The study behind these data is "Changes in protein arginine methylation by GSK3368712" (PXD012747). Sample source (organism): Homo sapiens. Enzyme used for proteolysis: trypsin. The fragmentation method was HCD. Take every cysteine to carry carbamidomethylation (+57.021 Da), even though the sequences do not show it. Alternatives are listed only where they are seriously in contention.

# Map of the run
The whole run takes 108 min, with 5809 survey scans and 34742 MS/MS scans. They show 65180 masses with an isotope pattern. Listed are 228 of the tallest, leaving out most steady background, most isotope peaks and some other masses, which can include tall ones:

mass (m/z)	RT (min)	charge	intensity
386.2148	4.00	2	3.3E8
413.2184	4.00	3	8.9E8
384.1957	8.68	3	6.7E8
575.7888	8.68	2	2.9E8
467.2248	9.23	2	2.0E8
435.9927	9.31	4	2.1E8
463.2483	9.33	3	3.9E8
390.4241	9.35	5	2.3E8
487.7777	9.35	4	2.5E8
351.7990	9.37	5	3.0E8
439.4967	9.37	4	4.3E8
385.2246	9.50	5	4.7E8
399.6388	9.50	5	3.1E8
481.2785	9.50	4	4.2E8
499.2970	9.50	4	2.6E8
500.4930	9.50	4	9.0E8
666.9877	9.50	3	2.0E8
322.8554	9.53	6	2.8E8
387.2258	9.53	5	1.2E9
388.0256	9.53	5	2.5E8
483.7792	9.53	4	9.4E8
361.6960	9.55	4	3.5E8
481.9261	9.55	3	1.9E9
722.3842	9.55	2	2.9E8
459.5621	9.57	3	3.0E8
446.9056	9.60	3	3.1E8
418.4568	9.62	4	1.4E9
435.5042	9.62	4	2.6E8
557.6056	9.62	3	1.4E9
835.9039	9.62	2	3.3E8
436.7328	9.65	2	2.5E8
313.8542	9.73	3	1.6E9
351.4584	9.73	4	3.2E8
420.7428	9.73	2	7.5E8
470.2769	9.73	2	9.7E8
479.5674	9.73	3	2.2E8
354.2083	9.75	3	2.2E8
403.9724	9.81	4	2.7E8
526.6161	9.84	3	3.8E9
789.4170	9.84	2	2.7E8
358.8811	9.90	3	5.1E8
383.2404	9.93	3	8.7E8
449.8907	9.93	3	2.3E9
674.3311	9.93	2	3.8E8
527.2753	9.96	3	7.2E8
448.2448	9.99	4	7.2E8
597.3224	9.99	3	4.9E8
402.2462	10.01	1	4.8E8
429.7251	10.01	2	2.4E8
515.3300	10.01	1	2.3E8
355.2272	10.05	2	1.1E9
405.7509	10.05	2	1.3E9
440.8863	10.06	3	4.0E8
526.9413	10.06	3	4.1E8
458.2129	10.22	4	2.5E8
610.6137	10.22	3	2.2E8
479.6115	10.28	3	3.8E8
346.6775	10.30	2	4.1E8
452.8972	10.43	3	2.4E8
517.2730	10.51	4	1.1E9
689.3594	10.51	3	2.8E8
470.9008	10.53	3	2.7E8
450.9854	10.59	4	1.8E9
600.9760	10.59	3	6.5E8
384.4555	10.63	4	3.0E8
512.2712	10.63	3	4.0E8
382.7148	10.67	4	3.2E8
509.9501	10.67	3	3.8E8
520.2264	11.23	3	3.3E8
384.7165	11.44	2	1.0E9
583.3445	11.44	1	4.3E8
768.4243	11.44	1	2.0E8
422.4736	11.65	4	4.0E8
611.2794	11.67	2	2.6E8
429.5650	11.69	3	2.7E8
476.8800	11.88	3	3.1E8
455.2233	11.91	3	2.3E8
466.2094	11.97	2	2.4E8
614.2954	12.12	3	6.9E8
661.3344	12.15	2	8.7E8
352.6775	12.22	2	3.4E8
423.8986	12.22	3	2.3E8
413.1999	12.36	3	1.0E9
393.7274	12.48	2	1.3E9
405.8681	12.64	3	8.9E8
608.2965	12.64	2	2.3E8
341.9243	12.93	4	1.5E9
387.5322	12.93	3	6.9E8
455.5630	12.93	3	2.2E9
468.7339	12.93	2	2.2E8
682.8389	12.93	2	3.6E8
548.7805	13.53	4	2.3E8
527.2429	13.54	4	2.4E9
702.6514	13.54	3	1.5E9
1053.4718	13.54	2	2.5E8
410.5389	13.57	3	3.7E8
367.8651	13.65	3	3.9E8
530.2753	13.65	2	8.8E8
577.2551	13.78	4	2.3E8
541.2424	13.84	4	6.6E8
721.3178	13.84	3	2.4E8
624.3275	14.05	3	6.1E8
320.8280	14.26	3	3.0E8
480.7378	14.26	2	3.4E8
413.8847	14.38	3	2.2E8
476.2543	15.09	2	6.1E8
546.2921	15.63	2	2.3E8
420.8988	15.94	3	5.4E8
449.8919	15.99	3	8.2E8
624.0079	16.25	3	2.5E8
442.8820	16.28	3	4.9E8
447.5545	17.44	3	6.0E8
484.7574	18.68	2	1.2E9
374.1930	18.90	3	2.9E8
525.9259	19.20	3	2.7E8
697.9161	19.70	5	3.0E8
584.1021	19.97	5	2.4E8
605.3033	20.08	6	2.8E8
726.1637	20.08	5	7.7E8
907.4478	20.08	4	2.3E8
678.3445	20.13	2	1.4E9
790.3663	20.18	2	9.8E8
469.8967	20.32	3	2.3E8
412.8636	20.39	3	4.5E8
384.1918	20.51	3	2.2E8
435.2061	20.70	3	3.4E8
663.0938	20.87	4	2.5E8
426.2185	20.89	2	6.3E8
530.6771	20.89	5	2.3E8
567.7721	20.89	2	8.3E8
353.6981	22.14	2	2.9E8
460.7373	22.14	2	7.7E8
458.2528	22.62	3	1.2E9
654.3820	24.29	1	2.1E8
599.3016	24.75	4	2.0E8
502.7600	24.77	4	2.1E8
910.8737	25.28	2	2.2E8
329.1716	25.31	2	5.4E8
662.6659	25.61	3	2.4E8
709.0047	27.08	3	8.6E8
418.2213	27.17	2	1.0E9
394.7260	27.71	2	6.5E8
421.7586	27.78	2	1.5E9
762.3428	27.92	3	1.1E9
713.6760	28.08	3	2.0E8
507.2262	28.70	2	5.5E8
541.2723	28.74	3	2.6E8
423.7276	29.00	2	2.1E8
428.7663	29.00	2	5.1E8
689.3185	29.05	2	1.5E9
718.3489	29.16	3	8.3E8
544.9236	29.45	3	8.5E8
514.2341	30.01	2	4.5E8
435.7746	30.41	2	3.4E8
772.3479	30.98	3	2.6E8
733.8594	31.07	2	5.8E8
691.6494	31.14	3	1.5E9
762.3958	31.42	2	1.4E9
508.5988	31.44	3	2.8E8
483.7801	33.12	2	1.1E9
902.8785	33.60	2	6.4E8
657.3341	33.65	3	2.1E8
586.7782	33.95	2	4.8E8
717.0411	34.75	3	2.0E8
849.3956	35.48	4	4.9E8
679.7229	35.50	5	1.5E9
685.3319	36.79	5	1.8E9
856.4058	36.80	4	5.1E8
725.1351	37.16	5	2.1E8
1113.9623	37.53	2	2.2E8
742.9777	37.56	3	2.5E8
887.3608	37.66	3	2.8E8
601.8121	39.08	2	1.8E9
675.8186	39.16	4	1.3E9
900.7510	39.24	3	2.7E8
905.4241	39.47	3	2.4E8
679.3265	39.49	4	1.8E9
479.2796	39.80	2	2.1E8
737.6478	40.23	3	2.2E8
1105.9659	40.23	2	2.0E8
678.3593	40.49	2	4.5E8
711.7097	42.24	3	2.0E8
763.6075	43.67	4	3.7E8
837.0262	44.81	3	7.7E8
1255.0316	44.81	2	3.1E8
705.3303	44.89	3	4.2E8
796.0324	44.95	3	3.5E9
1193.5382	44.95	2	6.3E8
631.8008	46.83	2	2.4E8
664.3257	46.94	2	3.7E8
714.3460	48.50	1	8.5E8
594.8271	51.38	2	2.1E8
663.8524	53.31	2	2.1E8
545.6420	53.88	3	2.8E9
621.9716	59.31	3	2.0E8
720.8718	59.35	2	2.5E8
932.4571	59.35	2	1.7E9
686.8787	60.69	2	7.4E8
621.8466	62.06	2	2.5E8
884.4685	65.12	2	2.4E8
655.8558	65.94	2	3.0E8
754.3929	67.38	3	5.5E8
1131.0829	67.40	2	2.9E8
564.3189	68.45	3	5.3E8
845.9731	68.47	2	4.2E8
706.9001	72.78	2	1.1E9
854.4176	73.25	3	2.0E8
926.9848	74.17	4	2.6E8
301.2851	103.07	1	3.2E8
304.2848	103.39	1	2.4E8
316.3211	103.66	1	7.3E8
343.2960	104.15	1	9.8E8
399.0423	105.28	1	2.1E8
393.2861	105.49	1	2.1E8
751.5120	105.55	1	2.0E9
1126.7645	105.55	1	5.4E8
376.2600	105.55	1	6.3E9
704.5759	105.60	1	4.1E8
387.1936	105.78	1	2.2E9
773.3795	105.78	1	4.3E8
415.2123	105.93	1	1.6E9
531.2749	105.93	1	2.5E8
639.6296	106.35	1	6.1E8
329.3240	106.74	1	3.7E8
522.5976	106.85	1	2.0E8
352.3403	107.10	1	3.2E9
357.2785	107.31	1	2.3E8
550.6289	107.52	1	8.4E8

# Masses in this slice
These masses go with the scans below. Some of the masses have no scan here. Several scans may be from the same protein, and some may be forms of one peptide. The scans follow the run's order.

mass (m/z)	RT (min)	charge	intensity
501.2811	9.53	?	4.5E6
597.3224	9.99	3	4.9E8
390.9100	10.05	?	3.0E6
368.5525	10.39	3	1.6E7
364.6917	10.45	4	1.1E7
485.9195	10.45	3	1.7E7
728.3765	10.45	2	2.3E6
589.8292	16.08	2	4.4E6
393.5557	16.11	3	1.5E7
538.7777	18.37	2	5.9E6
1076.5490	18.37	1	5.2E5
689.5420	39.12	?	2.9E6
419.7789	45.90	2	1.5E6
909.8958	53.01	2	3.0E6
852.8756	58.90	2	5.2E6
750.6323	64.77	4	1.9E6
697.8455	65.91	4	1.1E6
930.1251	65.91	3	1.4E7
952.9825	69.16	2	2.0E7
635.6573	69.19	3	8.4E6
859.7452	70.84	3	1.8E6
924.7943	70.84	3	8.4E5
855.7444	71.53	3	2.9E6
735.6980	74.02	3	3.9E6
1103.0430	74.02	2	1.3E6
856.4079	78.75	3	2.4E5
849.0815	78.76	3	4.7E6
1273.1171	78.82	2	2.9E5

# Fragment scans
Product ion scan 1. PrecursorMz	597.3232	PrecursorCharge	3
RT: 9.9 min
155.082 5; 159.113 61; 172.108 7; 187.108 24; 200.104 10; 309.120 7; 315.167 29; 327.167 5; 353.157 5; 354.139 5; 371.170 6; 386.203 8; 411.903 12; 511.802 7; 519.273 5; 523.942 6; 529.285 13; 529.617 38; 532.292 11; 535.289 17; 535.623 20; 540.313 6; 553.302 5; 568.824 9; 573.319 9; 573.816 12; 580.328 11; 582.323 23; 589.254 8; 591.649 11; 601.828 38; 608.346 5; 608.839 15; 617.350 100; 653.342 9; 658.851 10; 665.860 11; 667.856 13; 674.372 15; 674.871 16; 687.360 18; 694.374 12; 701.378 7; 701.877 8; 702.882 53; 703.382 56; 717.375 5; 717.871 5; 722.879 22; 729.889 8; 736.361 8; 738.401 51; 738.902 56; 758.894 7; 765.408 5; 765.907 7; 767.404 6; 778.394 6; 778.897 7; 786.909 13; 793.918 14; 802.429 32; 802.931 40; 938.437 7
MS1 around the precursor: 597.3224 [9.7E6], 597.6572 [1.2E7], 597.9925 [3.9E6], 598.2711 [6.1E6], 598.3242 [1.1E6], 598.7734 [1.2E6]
Matched peaks:
- 511.802: y10^2
- 540.313: y11^2
- 568.824: y12^2
- 617.350: y13^2
- 674.372: y14^2
- 702.882: y15^2
- 738.401: y16^2
- 802.429: y17^2
- 535.289: y17^3
- 187.108: b2
- 315.167: b3
- 386.203: b4
- 608.839: y13-17^2
- 665.860: y14-17^2
- 694.374: y15-17^2
- 729.889: y16-17^2
- 793.918: y17-17^2
- 159.113: a2
- 591.649: prec-17^3
- 155.082: internal PG
- 172.108: internal QA-28
- 200.104: internal QA
- 371.170: internal QAGN
- 535.623: y17^3 M+1
- 674.871: y14^2 M+1
- 703.382: y15^2 M+1
- 738.902: y16^2 M+1
- 802.931: y17^2 M+1
Likeliest peptide: SVQAGNPGGPGPGGR[Dimethyl]GR[Dimethyl]GR
Probability correct: 0.70
Other possibilities: SVQAGNPGGPGPGGRGR[Dimethyl]GR[Dimethyl] 0.10; SVQAGNPGGPGPGGR[Dimethyl]GRGR[Dimethyl] 0.10

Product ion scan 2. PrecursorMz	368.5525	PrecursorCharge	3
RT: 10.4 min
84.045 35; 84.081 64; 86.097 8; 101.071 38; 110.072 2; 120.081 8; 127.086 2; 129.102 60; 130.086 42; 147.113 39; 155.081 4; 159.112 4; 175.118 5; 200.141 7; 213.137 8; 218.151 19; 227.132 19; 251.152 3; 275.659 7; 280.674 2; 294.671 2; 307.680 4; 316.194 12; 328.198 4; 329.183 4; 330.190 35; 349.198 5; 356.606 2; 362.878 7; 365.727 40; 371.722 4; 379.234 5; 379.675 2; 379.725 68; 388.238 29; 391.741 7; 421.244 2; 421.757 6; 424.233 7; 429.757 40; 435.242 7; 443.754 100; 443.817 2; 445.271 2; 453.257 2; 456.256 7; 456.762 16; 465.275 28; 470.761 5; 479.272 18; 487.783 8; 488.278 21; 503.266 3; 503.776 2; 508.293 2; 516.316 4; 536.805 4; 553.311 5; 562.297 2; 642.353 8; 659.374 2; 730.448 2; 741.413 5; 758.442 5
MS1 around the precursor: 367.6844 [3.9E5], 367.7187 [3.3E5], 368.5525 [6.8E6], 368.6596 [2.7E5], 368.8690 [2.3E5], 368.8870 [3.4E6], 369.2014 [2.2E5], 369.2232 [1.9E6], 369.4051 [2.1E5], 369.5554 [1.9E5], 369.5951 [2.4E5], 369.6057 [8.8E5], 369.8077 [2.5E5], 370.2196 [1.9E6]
Matched peaks:
- 147.113: y1
- 218.151: y2
- 516.316: y5
- 294.671: b5^2
- 659.374: b6
- 330.190: b6^2
- 758.442: b7
- 379.725: b7^2
- 443.754: b8^2
- 479.272: b9^2
- 129.102: y1-18
- 130.086: y1-17
- 200.141: y2-18
- 328.198: y3-18
- 329.183: y3-17
- 642.353: b6-17
- 741.413: b7-17
- 435.242: b8-17^2
- 470.761: b9-17^2
- 730.448: a7
- 362.878: prec-17^3
- 84.045: imm Q-17
- 84.081: imm K-17
- 101.071: imm Q
- 120.081: imm F
Likeliest peptide: R[Methyl]RGGFAVQAK
Probability correct: 0.50
Other possibilities: RR[Methyl]GGFAVQAK 0.50

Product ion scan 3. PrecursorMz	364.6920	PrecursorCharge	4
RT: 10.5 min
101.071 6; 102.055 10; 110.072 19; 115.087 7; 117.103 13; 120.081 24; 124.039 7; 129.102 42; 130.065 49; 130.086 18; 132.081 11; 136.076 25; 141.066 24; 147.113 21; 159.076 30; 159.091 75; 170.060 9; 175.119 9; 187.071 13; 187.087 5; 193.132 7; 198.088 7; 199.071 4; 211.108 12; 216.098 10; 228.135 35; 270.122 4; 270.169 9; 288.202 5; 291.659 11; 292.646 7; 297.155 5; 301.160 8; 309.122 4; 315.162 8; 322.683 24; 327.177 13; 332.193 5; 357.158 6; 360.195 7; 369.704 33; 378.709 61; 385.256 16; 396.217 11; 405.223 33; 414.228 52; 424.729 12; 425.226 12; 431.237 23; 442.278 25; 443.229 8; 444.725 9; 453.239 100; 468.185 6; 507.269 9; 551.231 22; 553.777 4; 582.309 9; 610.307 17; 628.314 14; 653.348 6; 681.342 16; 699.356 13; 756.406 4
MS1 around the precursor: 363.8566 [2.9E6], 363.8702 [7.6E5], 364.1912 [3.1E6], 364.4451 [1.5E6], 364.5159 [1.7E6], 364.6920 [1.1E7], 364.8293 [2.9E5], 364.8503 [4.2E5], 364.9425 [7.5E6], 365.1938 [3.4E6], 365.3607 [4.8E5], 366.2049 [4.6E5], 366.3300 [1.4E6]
Matched peaks:
- 147.113: y1
- 756.406: y7
- 378.709: y7^2
- 414.228: y8^2
- 507.269: y9^2
- 228.135: b2
- 315.162: b3
- 443.229: b4
- 129.102: y1-18
- 130.086: y1-17
- 369.704: y7-18^2
- 405.223: y8-18^2
- 211.108: b2-17
- 297.155: b3-18
- 360.195: prec-18^4
- 101.071: imm Q
- 110.072: imm H
- 159.091: imm W
Likeliest peptide: VQSQWASTR[Methyl]GGHK
Probability correct: 0.99

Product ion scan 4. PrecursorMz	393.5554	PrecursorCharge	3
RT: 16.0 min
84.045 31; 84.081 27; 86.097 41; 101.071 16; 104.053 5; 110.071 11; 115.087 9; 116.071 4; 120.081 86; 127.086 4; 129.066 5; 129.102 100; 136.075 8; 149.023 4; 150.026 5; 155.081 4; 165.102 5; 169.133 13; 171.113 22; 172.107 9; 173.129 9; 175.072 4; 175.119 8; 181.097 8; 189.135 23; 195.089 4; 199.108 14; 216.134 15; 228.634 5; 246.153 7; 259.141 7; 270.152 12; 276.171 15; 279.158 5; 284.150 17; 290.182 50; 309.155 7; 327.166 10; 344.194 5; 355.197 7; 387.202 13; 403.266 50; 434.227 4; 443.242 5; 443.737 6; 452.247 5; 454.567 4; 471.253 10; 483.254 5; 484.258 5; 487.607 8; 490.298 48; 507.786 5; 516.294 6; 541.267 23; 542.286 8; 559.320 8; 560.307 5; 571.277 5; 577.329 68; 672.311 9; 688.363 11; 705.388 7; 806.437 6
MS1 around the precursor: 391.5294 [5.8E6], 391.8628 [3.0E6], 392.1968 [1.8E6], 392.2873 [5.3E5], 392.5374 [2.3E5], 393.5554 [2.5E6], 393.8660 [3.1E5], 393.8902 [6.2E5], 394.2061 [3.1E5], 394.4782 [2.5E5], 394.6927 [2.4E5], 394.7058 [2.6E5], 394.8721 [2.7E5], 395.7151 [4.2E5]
Matched peaks:
- 189.135: y1
- 290.182: y2
- 403.266: y3
- 490.298: y4
- 577.329: y5
- 705.388: y6
- 806.437: y7
- 452.247: y8^2
- 516.294: y9^2
- 276.171: b2
- 172.107: y1-17
- 559.320: y5-18
- 560.307: y5-17
- 688.363: y6-17
- 344.194: y6-18^2
- 443.242: y8-18^2
- 443.737: y8-17^2
- 507.786: y9-17^2
- 259.141: b2-17
- 228.634: b4-18^2
- 171.113: internal PT-28
- 175.072: internal SS
- 181.097: internal PT-18
- 199.108: internal PT
- 309.155: internal PTQ-18
- 327.166: internal PTQ
- 84.045: imm Q-17
- 84.081: imm K-17
- 86.097: imm L/I
- 101.071: imm Q
- 120.081: imm F
Likeliest peptide: FKPTQSSLTR[Methyl]
Probability correct: 0.99

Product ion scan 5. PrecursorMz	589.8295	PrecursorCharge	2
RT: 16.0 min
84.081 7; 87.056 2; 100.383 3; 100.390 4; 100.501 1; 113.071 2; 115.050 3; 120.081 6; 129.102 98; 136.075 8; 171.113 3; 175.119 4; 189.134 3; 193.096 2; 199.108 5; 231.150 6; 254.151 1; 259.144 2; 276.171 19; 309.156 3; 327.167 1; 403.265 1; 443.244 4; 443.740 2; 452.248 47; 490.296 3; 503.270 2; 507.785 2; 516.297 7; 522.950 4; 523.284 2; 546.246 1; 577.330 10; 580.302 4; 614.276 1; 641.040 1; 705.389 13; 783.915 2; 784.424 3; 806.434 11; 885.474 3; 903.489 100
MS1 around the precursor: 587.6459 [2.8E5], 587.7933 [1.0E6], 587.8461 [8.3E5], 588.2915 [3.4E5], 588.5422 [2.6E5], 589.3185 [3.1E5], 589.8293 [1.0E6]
Same neutral mass as scan 4, at another charge and at about the same time. The peaks in common include scan 4's y1, y3, y4, y5, y6, y7, y8^2 and y9^2.
Matched peaks:
- 189.134: y1
- 403.265: y3
- 490.296: y4
- 577.330: y5
- 705.389: y6
- 806.434: y7
- 903.489: y8
- 452.248: y8^2
- 516.297: y9^2
- 276.171: b2
- 885.474: y8-18
- 443.244: y8-18^2
- 443.740: y8-17^2
- 507.785: y9-17^2
- 259.144: b2-17
- 171.113: internal PT-28
- 199.108: internal PT
- 309.156: internal PTQ-18
- 327.167: internal PTQ
- 84.081: imm K-17
- 120.081: imm F
Likeliest peptide: FKPTQSSLTR[Methyl]
Probability correct: 0.99

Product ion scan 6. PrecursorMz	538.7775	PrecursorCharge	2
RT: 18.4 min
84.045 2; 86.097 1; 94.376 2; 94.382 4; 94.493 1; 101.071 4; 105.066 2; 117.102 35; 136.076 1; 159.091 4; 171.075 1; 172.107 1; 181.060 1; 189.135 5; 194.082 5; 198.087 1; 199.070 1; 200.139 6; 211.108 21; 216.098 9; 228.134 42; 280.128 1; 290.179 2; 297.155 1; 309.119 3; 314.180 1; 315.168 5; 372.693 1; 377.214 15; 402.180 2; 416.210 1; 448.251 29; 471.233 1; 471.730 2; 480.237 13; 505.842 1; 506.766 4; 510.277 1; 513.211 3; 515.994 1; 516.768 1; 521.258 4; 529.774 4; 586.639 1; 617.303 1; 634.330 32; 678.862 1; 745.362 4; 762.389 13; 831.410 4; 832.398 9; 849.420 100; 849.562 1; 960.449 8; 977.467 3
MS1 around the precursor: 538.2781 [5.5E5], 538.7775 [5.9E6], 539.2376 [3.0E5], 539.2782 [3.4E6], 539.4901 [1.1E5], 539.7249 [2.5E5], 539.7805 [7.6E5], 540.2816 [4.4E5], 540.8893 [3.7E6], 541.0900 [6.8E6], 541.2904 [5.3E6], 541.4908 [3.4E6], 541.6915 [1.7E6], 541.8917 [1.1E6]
Against scan 3, the neutral mass is about 379.20 Da lighter. Shared peaks include scan 3's b2 and b3. Moved by the same mass: that scan's y7 to 377.214 (y3 here).
Matched peaks:
- 189.135: y1
- 290.179: y2
- 377.214: y3
- 448.251: y4
- 634.330: y5
- 762.389: y6
- 849.420: y7
- 228.134: b2
- 315.168: b3
- 172.107: y1-17
- 617.303: y5-17
- 745.362: y6-17
- 372.693: y6-18^2
- 831.410: y7-18
- 832.398: y7-17
- 416.210: y7-18^2
- 960.449: y8-17
- 480.237: y8-18^2
- 211.108: b2-17
- 297.155: b3-18
- 200.139: a2
- 529.774: prec-18^2
- 198.087: internal QS-18
- 216.098: internal QS
- 84.045: imm Q-17
- 101.071: imm Q
- 159.091: imm W
Likeliest peptide: VQSQWASTR[Methyl]
Probability correct: 0.99

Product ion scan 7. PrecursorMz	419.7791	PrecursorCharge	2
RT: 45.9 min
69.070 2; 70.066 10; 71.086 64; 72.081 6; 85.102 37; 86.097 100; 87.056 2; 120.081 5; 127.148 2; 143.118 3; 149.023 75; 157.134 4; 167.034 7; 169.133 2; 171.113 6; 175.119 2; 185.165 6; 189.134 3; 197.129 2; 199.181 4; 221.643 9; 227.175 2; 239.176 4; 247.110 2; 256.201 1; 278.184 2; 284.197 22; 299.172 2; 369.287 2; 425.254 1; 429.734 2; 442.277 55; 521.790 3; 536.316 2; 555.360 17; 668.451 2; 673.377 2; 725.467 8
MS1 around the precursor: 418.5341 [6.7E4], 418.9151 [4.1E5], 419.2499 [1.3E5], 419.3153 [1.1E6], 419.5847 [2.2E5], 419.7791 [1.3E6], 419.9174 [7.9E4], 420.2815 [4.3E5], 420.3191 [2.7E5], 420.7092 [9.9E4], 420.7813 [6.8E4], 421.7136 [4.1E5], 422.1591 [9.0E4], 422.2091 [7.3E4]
Matched peaks:
- 189.134: y1
- 442.277: y4
- 221.643: y4^2
- 555.360: y5
- 278.184: y5^2
- 668.451: y6
- 725.467: y7
- 171.113: b2
- 284.197: b3
- 425.254: y4-17
- 143.118: a2
- 256.201: a3
- 169.133: internal PV-28
- 197.129: internal PV
- 199.181: internal IL-28
- 227.175: internal IL
- 70.066: imm P
- 72.081: imm V
- 86.097: imm L/I
Likeliest peptide: LGILPVGR[Methyl]
Probability correct: 0.99

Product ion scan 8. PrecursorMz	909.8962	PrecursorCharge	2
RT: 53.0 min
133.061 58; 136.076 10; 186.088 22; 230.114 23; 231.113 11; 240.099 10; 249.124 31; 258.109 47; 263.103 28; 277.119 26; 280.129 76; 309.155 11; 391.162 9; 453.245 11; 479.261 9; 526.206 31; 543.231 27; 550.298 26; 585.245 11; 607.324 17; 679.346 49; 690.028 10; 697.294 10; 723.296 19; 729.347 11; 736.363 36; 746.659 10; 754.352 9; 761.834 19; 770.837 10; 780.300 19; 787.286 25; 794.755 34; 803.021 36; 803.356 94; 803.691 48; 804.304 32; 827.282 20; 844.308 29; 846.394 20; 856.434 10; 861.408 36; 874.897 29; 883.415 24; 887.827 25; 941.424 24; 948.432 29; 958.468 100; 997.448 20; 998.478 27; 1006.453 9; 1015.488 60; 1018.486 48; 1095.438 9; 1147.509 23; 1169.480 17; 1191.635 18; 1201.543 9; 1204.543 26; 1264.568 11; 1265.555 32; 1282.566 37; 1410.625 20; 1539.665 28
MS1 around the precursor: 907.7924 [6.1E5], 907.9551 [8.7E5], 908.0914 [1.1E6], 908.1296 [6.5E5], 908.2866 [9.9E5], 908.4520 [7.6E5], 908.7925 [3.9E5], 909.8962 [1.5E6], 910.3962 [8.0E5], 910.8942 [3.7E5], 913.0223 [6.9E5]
Matched peaks:
- 133.061: y1
- 280.129: y2
- 861.408: y8
- 958.468: y9
- 1015.488: y10
- 186.088: b2
- 543.231: b5
- 804.304: b7
- 1169.480: b12
- 1282.566: b13
- 1410.625: b14
- 1539.665: b15
- 263.103: y2-17
- 391.162: y3-18
- 526.206: b5-17
- 787.286: b7-17
- 844.308: b8-17
- 1095.438: b11-17
- 230.114: internal QE-28
- 240.099: internal QE-18
- 249.124: internal EF-28
- 258.109: internal QE
- 277.119: internal EF
- 309.155: internal GPPG
- 453.245: internal PGGLQ
- 550.298: internal PPGGLQ
Likeliest peptide: GQGNWNM[Oxidation]GPPGGLQEFN
Probability correct: 0.99

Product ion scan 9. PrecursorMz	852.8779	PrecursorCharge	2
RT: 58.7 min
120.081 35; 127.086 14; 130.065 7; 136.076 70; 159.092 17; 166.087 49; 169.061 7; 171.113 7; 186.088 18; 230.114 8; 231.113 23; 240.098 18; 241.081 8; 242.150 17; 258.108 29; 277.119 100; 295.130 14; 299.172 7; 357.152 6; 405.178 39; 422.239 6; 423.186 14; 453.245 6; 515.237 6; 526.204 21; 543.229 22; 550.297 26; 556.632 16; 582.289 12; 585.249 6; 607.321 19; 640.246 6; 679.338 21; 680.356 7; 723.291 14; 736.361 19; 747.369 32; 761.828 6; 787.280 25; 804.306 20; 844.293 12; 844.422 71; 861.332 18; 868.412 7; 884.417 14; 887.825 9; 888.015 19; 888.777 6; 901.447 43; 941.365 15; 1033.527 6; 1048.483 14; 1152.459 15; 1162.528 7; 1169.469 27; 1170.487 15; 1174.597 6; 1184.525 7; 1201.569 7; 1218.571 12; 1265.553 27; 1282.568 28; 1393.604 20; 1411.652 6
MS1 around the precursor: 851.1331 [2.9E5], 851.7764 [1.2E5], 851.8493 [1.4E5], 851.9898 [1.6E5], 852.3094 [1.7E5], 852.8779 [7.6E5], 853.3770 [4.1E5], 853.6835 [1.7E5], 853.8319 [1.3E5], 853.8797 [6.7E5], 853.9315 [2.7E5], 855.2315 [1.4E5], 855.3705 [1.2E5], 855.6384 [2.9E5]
Compared with scan 8, the neutral mass is about 114.04 Da lighter. Recurring here: that scan's b2, b5, b7, b12 and b13. Moved by the same mass: scan 8's y2 to 166.087 (y1 here), y8 to 747.369 (y7 here), y9 to 844.422 (y8 here), y10 to 901.447 (y9 here).
Matched peaks:
- 166.087: y1
- 295.130: y2
- 423.186: y3
- 747.369: y7
- 844.422: y8
- 901.447: y9
- 1048.483: y10
- 1162.528: y11
- 186.088: b2
- 357.152: b4
- 543.229: b5
- 804.306: b7
- 861.332: b8
- 1169.469: b12
- 1282.568: b13
- 277.119: y2-18
- 405.178: y3-18
- 884.417: y9-17
- 169.061: b2-17
- 526.204: b5-17
- 640.246: b6-17
- 787.280: b7-17
- 941.365: b9-17
- 1152.459: b12-17
- 1218.571: b13-64
- 1265.553: b13-17
- 1393.604: b14-17
- 515.237: a5
- 171.113: internal GL
- 230.114: internal QE-28
- 240.098: internal QE-18
- 242.150: internal LQ
- 258.108: internal QE
- 299.172: internal GLQ
- 422.239: internal PPGGL
- 453.245: internal PGGLQ
- 550.297: internal PPGGLQ
- 582.289: internal PGGLQE
- 120.081: imm F
- 159.092: imm W
Likeliest peptide: GQGNWNM[Oxidation]GPPGGLQEF
Probability correct: 0.99

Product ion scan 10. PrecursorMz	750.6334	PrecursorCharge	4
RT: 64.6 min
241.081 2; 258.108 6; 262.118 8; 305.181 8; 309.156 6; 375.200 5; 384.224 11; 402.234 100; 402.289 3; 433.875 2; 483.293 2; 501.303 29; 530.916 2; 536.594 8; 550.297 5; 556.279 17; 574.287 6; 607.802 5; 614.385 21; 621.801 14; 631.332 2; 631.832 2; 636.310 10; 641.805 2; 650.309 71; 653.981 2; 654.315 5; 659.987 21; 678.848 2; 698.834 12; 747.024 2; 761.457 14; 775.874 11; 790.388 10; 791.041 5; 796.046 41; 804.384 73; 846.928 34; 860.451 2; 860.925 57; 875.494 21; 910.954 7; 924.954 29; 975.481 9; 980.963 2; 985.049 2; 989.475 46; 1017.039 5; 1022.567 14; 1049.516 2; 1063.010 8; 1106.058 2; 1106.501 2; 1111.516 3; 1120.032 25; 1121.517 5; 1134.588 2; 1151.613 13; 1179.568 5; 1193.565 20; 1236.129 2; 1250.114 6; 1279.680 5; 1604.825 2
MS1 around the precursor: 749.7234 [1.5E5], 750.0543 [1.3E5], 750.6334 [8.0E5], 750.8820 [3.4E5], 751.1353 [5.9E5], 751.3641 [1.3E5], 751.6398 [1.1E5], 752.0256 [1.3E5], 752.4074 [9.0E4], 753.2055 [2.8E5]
Matched peaks:
- 305.181: y3
- 402.234: y4
- 501.303: y5
- 614.385: y6
- 761.457: y7
- 875.494: y8
- 1022.567: y9
- 1151.613: y10
- 556.279: b10^2
- 621.801: b11^2
- 650.309: b12^2
- 433.875: b12^3
- 698.834: b13^2
- 775.874: b15^2
- 804.384: b16^2
- 536.594: b16^3
- 860.925: b17^2
- 574.287: b17^3
- 924.954: b18^2
- 989.475: b19^2
- 659.987: b19^3
- 1063.010: b20^2
- 1120.032: b21^2
- 747.024: b21^3
- 1193.565: b22^2
- 796.046: b22^3
- 1250.114: b23^2
- 384.224: y4-18
- 483.293: y5-18
- 1134.588: y10-17
- 631.332: y11-18^2
- 980.963: b19-17^2
- 1111.516: b21-17^2
- 258.108: internal QE
- 262.118: internal FN
- 309.156: internal GPPG
- 375.200: internal NFI
- 550.297: internal PPGGLQ
- 631.832: y11-18^2 M+1
Likeliest peptide: GR[Dimethyl]GRGQGNWNMGPPGGLQEFNFIVPTGK
Probability correct: 0.40
Other possibilities: GRGR[Dimethyl]GQGNWNMGPPGGLQEFNFIVPTGK 0.40

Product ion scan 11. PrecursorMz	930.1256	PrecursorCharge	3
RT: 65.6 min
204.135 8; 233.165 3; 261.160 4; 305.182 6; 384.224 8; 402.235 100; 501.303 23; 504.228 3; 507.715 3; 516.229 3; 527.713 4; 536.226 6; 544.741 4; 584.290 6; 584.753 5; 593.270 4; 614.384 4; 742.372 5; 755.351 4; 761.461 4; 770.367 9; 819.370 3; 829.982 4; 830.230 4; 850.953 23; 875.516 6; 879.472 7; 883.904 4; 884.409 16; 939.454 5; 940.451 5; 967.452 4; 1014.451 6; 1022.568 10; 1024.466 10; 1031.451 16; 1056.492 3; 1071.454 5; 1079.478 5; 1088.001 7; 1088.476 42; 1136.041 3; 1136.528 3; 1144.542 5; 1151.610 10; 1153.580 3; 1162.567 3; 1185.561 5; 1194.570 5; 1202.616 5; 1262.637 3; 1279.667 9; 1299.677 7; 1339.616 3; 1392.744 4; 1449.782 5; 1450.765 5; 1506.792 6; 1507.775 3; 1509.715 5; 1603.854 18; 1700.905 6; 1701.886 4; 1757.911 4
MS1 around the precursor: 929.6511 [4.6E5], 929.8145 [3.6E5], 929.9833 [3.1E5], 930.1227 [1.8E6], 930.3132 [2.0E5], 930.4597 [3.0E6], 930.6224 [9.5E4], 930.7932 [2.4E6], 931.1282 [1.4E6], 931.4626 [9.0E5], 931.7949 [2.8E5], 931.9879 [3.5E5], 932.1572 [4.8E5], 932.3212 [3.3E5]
Matched peaks:
- 204.135: y2
- 305.182: y3
- 402.235: y4
- 501.303: y5
- 614.384: y6
- 761.461: y7
- 875.516: y8
- 1022.568: y9
- 1151.610: y10
- 1279.667: y11
- 1392.744: y12
- 1449.782: y13
- 1506.792: y14
- 1603.854: y15
- 1700.905: y16
- 850.953: y16^2
- 1757.911: y17
- 879.472: y17^2
- 584.290: b6
- 770.367: b7
- 884.409: b8
- 1031.451: b9
- 516.229: b9^2
- 1088.476: b10
- 544.741: b10^2
- 593.270: b11^2
- 1339.616: b13
- 1509.715: b15
- 755.351: b15^2
- 819.370: b16^2
- 883.904: b17^2
- 1014.451: b19^2
- 1088.001: b20^2
- 1144.542: b21^2
- 384.224: y4-18
- 1262.637: y11-17
- 967.452: b9-64
- 507.715: b9-17^2
- 1024.466: b10-64
- 1071.454: b10-17
- 536.226: b10-17^2
- 584.753: b11-17^2
- 1079.478: b20-17^2
- 1136.041: b21-17^2
- 1185.561: b22-17^2
- 742.372: a7
- 233.165: internal FI-28
- 261.160: internal FI
Likeliest peptide: GR[Methyl]GQGNWNM[Oxidation]GPPGGLQEFNFIVPTGK
Probability correct: 0.99

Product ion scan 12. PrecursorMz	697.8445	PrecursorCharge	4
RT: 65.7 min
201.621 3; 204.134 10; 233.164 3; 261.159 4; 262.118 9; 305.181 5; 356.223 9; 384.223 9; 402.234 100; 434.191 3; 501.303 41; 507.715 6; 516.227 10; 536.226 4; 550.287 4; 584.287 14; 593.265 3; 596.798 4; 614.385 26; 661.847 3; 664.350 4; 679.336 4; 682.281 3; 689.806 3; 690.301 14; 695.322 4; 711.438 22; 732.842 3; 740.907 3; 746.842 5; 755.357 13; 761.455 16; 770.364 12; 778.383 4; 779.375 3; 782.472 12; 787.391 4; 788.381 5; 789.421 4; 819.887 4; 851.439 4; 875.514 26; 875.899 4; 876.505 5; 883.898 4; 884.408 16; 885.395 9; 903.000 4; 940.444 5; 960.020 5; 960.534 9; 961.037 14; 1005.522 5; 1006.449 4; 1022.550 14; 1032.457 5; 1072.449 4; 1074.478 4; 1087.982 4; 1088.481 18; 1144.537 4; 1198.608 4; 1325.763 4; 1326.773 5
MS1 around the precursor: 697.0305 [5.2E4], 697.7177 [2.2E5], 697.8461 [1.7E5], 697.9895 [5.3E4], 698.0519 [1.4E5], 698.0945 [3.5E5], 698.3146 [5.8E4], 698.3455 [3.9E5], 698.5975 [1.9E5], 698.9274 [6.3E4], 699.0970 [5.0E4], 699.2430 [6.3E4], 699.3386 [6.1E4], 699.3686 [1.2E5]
Same neutral mass as scan 11, in a different charge state and at about the same time. Recurring here: that scan's b21^2, y2, y3, y4, y5, y6, y7 and y9.
Matched peaks:
- 204.134: y2
- 305.181: y3
- 402.234: y4
- 201.621: y4^2
- 501.303: y5
- 614.385: y6
- 761.455: y7
- 1022.550: y9
- 584.287: b6
- 770.364: b7
- 884.408: b8
- 516.227: b9^2
- 1088.481: b10
- 593.265: b11^2
- 755.357: b15^2
- 883.898: b17^2
- 1087.982: b20^2
- 1144.537: b21^2
- 384.223: y4-18
- 1005.522: y9-17
- 434.191: b8-17^2
- 507.715: b9-17^2
- 536.226: b10-17^2
- 689.806: b14-18^2
- 690.301: b14-17^2
- 746.842: b15-17^2
- 233.164: internal FI-28
- 261.159: internal FI
- 262.118: internal FN
Likeliest peptide: GR[Methyl]GQGNWNM[Oxidation]GPPGGLQEFNFIVPTGK
Probability correct: 0.99

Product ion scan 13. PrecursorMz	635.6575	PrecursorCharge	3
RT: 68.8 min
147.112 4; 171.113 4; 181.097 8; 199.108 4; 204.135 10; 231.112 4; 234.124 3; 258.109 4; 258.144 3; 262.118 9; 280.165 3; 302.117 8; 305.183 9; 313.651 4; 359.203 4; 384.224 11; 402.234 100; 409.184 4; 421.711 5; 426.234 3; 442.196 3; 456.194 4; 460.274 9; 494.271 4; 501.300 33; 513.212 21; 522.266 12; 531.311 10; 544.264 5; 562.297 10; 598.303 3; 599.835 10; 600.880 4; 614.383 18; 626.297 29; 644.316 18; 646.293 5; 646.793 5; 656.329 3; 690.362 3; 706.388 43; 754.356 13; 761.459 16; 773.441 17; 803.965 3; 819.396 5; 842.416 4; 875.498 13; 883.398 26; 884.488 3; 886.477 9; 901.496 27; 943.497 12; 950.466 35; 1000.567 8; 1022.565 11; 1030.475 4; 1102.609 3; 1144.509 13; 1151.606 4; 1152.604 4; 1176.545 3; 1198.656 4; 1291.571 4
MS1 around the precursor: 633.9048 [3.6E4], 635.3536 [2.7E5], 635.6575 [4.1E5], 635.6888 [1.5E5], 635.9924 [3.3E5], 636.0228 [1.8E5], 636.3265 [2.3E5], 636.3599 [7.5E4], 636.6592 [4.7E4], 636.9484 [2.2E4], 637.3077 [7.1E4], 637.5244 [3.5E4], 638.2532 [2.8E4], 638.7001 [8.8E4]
Compared with scan 12, the neutral mass is about 883.40 Da lighter. The peaks in common include that scan's y2, y3, y4, y5, y6, y7 and y9.
Matched peaks:
- 147.112: y1
- 204.135: y2
- 305.183: y3
- 402.234: y4
- 501.300: y5
- 614.383: y6
- 761.459: y7
- 875.498: y8
- 1022.565: y9
- 1151.606: y10
- 302.117: b3
- 456.194: b5
- 513.212: b6
- 626.297: b7
- 754.356: b8
- 883.398: b9
- 1030.475: b10
- 1144.509: b11
- 1291.571: b12
- 384.224: y4-18
- 562.297: b7-64
- 819.396: b9-64
- 598.303: a7
- 171.113: internal GL
- 181.097: internal PT-18
- 199.108: internal PT
- 234.124: internal FN-28
- 258.109: internal QE
- 262.118: internal FN
- 1152.604: y10 M+1
Likeliest peptide: M[Oxidation]GPPGGLQEFNFIVPTGK
Probability correct: 0.95

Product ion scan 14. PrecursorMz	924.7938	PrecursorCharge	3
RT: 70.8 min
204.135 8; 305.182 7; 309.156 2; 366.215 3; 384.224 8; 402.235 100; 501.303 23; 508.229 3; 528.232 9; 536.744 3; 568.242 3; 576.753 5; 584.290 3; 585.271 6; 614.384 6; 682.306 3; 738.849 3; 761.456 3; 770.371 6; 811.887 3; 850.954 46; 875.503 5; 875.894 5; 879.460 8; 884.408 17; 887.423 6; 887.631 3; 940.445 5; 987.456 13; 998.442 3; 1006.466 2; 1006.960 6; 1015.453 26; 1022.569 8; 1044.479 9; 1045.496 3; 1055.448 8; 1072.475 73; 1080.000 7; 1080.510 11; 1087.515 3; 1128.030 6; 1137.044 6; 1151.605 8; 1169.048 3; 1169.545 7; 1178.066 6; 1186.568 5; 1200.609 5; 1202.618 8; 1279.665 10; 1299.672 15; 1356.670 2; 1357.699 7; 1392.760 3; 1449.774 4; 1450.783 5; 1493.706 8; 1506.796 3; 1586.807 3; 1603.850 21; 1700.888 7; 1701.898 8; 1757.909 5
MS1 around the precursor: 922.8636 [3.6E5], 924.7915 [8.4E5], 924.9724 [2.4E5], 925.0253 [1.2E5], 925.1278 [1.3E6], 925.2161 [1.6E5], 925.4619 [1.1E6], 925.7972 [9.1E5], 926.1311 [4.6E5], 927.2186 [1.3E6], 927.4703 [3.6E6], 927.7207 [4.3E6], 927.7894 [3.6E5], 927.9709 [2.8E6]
Compared with scan 12, this peptide measures about 15.99 Da lighter. Shared peaks include scan 12's b8, y2, y3, y4, y5, y6, y7 and y9. Shifted by that mass, divided by the ion's charge: scan 12's b9^2 to 508.229, b10 to 1072.475, b11^2 to 585.271, b20^2 to 1080.000.
Matched peaks:
- 204.135: y2
- 305.182: y3
- 402.235: y4
- 501.303: y5
- 614.384: y6
- 761.456: y7
- 875.503: y8
- 1022.569: y9
- 1151.605: y10
- 1279.665: y11
- 1392.760: y12
- 1449.774: y13
- 1506.796: y14
- 1603.850: y15
- 1700.888: y16
- 850.954: y16^2
- 1757.909: y17
- 879.460: y17^2
- 584.290: b6
- 770.371: b7
- 884.408: b8
- 1015.453: b9
- 508.229: b9^2
- 1072.475: b10
- 536.744: b10^2
- 585.271: b11^2
- 1493.706: b15
- 1006.466: b19^2
- 1080.000: b20^2
- 384.224: y4-18
- 1586.807: y15-17
- 1055.448: b10-17
- 528.232: b10-17^2
- 576.753: b11-17^2
- 682.306: b14-17^2
- 738.849: b15-17^2
- 940.445: b18-18^2
- 1128.030: b21-17^2
- 987.456: a9
- 1044.479: a10
- 309.156: internal GPPG
- 1080.510: b20^2 M+1
- 1450.783: y13 M+1
- 1701.898: y16 M+1
Likeliest peptide: GR[Methyl]GQGNWNMGPPGGLQEFNFIVPTGK
Probability correct: 0.99

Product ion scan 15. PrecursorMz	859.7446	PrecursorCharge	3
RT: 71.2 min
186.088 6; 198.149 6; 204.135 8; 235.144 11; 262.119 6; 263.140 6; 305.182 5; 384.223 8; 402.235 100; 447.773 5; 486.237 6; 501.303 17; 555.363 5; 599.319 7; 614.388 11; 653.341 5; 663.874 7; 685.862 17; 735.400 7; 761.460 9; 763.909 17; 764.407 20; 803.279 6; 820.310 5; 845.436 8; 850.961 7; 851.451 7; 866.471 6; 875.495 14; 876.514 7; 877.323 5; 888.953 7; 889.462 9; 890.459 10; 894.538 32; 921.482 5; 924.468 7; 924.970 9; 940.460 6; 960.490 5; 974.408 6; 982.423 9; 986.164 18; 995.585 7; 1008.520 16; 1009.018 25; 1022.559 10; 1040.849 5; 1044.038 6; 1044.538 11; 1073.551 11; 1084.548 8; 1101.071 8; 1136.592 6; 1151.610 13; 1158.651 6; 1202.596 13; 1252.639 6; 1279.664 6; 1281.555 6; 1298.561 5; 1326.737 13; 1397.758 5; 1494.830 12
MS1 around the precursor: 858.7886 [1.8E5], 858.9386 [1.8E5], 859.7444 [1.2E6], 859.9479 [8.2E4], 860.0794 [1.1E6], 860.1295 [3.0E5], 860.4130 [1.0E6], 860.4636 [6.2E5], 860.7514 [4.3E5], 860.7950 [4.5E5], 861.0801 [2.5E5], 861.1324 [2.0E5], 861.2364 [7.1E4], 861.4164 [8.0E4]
Relative to scan 13, the neutral mass is about 672.26 Da heavier. Recurring here: that scan's y3, y4, y5, y6, y7, y8, y9 and y10. Shifted by that mass: that scan's b7 to 1298.561 (b13 here).
Matched peaks:
- 204.135: y2
- 305.182: y3
- 402.235: y4
- 501.303: y5
- 614.388: y6
- 761.460: y7
- 875.495: y8
- 1022.559: y9
- 1151.610: y10
- 1279.664: y11
- 850.961: y16^2
- 186.088: b2
- 820.310: b7
- 877.323: b8
- 1298.561: b13
- 384.223: y4-18
- 803.279: b7-17
- 1281.555: b13-17
Likeliest peptide: GQGNW[Oxidation]NM[Oxidation]GPPGGLQEFNFIVPTGK
Probability correct: 0.70

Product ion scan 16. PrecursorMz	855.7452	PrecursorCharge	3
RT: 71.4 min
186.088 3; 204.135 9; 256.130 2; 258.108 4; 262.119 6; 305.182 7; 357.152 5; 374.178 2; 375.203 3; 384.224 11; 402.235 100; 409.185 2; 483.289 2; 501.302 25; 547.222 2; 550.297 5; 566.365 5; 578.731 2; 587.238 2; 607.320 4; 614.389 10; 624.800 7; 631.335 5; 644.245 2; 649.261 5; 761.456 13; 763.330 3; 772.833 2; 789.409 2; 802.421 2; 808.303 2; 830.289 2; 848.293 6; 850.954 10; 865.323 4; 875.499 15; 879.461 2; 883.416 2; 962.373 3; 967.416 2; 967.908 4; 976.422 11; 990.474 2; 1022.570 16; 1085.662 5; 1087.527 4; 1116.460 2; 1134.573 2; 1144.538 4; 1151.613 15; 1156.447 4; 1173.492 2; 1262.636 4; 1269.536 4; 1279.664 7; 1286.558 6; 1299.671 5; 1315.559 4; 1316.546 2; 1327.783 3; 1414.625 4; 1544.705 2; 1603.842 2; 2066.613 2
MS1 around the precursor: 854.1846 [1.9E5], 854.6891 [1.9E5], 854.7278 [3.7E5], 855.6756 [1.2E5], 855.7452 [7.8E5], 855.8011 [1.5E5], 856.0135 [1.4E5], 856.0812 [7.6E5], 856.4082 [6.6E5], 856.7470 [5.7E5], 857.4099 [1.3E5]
Against scan 13, the neutral mass is about 660.26 Da heavier. Shared peaks include scan 13's y3, y4, y5, y6, y7, y8, y9 and y10. Moved by the same mass: scan 13's b3 to 962.373 (b9 here), b5 to 1116.460 (b11 here), b6 to 1173.492 (b12 here), b7 to 1286.558 (b13 here), b8 to 1414.625 (b14 here).
Matched peaks:
- 204.135: y2
- 305.182: y3
- 402.235: y4
- 501.302: y5
- 614.389: y6
- 761.456: y7
- 875.499: y8
- 1022.570: y9
- 1151.613: y10
- 1279.664: y11
- 1603.842: y15
- 802.421: y15^2
- 850.954: y16^2
- 879.461: y17^2
- 186.088: b2
- 357.152: b4
- 547.222: b5
- 808.303: b7
- 865.323: b8
- 962.373: b9
- 1116.460: b11
- 1173.492: b12
- 1286.558: b13
- 1414.625: b14
- 384.224: y4-18
- 483.289: y5-18
- 1134.573: y10-17
- 1262.636: y11-17
- 631.335: y11-18^2
- 644.245: b6-17
- 848.293: b8-17
- 1156.447: b12-17
- 1269.536: b13-17
- 256.130: internal PTG
- 258.108: internal QE
- 262.119: internal FN
- 375.203: internal NFI
- 409.185: internal FNF
- 550.297: internal PPGGLQ
Likeliest peptide: GQGNW[Trp->Kynurenin]NM[Oxidation]GPPGGLQEFNFIVPTGK
Probability correct: 0.90

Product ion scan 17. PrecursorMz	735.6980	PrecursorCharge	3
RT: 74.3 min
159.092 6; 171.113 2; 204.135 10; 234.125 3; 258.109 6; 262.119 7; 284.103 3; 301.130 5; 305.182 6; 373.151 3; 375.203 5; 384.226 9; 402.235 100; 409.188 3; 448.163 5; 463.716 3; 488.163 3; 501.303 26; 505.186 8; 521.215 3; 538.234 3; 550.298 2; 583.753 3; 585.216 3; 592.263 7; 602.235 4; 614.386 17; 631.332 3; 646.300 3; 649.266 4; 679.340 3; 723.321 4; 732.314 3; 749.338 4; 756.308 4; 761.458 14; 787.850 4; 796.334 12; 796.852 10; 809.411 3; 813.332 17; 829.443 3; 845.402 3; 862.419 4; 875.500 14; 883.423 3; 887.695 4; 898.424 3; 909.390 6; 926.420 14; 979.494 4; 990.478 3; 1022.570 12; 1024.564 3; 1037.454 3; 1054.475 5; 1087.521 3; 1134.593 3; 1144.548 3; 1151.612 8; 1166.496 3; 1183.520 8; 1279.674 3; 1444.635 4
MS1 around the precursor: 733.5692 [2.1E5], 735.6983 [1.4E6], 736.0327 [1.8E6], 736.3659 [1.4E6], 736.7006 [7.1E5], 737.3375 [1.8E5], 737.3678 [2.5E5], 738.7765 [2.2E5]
Relative to scan 13, this peptide measures about 300.12 Da heavier. The peaks in common include scan 13's y3, y4, y5, y6, y7, y8, y9 and y10. Shifted by that mass: scan 13's b3 to 602.235 (b5 here), b5 to 756.308 (b7 here), b6 to 813.332 (b8 here), b7 to 926.420 (b9 here), b8 to 1054.475 (b10 here).
Matched peaks:
- 204.135: y2
- 305.182: y3
- 402.235: y4
- 501.303: y5
- 614.386: y6
- 761.458: y7
- 875.500: y8
- 1022.570: y9
- 1151.612: y10
- 1279.674: y11
- 301.130: b2
- 448.163: b3
- 505.186: b4
- 602.235: b5
- 756.308: b7
- 813.332: b8
- 926.420: b9
- 1054.475: b10
- 1183.520: b11
- 1444.635: b13
- 384.226: y4-18
- 1134.593: y10-17
- 631.332: y11-18^2
- 284.103: b2-17
- 488.163: b4-17
- 585.216: b5-17
- 749.338: b8-64
- 862.419: b9-64
- 909.390: b9-17
- 990.478: b10-64
- 1037.454: b10-17
- 1166.496: b11-17
- 898.424: a9
- 171.113: internal GL
- 234.125: internal FN-28
- 258.109: internal QE
- 262.119: internal FN
- 375.203: internal NFI
- 409.188: internal FNF
- 550.298: internal PPGGLQ
- 159.092: imm W
Likeliest peptide: WNM[Oxidation]GPPGGLQEFNFIVPTGK
Probability correct: 0.99

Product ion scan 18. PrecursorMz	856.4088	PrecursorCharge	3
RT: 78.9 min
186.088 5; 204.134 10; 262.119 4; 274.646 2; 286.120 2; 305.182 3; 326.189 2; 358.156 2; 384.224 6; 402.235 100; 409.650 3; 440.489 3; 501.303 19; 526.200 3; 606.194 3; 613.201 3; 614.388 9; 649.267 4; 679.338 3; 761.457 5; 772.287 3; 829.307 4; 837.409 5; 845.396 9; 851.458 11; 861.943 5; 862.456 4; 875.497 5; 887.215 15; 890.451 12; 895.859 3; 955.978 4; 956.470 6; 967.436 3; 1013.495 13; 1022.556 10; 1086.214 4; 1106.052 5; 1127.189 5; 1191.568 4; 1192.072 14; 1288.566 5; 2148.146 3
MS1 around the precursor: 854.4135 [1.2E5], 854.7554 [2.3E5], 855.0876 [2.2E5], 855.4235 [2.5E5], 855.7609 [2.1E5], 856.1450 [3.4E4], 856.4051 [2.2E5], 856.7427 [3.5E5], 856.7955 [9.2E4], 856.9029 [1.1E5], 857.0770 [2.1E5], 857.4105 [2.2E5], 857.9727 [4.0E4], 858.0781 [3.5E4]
Compared with scan 16, this peptide measures about 1.99 Da heavier. Shared peaks include scan 16's b2, y2, y3, y4, y5, y6, y7 and y8.
Matched peaks:
- 204.134: y2
- 305.182: y3
- 402.235: y4
- 501.303: y5
- 614.388: y6
- 761.457: y7
- 875.497: y8
- 861.943: y16^2
- 890.451: y17^2
- 955.978: y18^2
- 1191.568: y22^2
- 186.088: b2
- 384.224: y4-18
- 526.200: b5-17
- 262.119: internal FN
- 286.120: internal MGP
Likeliest peptide: GQGNWNMGPPGGLQEFNFIVPTGK, carrying a sodium ion in place of a proton (+21.982 Da) at an undetermined site
Probability correct: 0.90

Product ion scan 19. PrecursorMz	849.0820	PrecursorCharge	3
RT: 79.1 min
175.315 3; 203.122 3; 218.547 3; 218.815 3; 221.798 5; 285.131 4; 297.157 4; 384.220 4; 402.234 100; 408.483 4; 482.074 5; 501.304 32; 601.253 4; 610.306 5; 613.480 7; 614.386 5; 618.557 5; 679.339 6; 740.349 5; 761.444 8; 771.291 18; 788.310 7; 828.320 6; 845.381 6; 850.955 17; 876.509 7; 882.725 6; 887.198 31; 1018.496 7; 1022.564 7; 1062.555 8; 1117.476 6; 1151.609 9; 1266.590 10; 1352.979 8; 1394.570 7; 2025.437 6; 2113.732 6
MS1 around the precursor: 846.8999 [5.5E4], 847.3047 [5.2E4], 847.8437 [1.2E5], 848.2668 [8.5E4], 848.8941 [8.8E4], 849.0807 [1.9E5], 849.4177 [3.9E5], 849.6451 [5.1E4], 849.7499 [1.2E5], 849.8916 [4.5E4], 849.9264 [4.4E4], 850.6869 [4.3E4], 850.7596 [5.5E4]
Against scan 18, the neutral mass is about 21.98 Da lighter. Recurring here: scan 18's y4, y5, y6 and y7. Shifted by that mass, divided by the ion's charge: that scan's y16^2 to 850.955.
Matched peaks:
- 402.234: y4
- 501.304: y5
- 614.386: y6
- 761.444: y7
- 1022.564: y9
- 1151.609: y10
- 850.955: y16^2
- 788.310: b7
- 384.220: y4-18
- 771.291: b7-17
- 828.320: b8-17
Likeliest peptide: GQGNWNMGPPGGLQEFNFIVPTGK
Probability correct: 0.90

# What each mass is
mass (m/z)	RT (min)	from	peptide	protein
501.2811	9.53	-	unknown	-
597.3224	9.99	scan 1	SVQAGNPGGPGPGGR[Dimethyl]GR[Dimethyl]GR (site uncertain)	FUBP1
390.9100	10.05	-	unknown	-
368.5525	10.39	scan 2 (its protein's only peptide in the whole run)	R[Methyl]RGGFAVQAK (site uncertain)	BRIX1 (rests on one peptide)
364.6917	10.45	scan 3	VQSQWASTR[Methyl]GGHK	TINF2
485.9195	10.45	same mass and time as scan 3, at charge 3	VQSQWASTR[Methyl]GGHK	TINF2
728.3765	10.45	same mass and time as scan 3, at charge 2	VQSQWASTR[Methyl]GGHK	TINF2
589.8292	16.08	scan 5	FKPTQSSLTR[Methyl]	ZNF638
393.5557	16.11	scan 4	FKPTQSSLTR[Methyl]	ZNF638
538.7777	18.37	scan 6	VQSQWASTR[Methyl]	TINF2
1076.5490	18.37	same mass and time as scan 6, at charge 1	VQSQWASTR[Methyl]	TINF2
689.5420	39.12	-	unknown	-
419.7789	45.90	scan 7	LGILPVGR[Methyl]	RBM27
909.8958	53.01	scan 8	GQGNWNM[Oxidation]GPPGGLQEFN	FUBP1
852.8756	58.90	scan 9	GQGNWNM[Oxidation]GPPGGLQEF	FUBP1
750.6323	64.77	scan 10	GR[Dimethyl]GRGQGNWNMGPPGGLQEFNFIVPTGK (site uncertain)	FUBP1
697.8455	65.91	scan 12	GR[Methyl]GQGNWNM[Oxidation]GPPGGLQEFNFIVPTGK	FUBP1
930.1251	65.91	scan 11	GR[Methyl]GQGNWNM[Oxidation]GPPGGLQEFNFIVPTGK	FUBP1
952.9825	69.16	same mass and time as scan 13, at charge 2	M[Oxidation]GPPGGLQEFNFIVPTGK	FUBP1
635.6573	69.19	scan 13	M[Oxidation]GPPGGLQEFNFIVPTGK	FUBP1
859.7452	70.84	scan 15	GQGNW[Oxidation]NM[Oxidation]GPPGGLQEFNFIVPTGK (uncertain)	FUBP1, if the peptide is right
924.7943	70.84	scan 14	GR[Methyl]GQGNWNMGPPGGLQEFNFIVPTGK	FUBP1
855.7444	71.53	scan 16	GQGNW[Trp->Kynurenin]NM[Oxidation]GPPGGLQEFNFIVPTGK	FUBP1
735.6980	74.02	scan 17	WNM[Oxidation]GPPGGLQEFNFIVPTGK	FUBP1
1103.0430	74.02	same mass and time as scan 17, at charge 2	WNM[Oxidation]GPPGGLQEFNFIVPTGK	FUBP1
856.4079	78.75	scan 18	GQGNWNMGPPGGLQEFNFIVPTGK and a sodium ion in place of a proton (+21.982 Da), position not fixed by the fragments	FUBP1
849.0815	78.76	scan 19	GQGNWNMGPPGGLQEFNFIVPTGK	FUBP1
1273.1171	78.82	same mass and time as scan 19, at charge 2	GQGNWNMGPPGGLQEFNFIVPTGK	FUBP1

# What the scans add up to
- Scans 1, 8, 9, 10, 11, 12, 13, 14, 16, 17, 18 and 19: 8 peptides of Far upstream element-binding protein 1 (FUBP1, Q96AE4). These scans cover residues 345-387 of its 644 residues. Scan 15 may belong here too.
- Scans 3 and 6: 2 peptides of TERF1-interacting nuclear factor 2 (TINF2, Q9BSI4). These scans cover residues 268-280 of its 451 residues.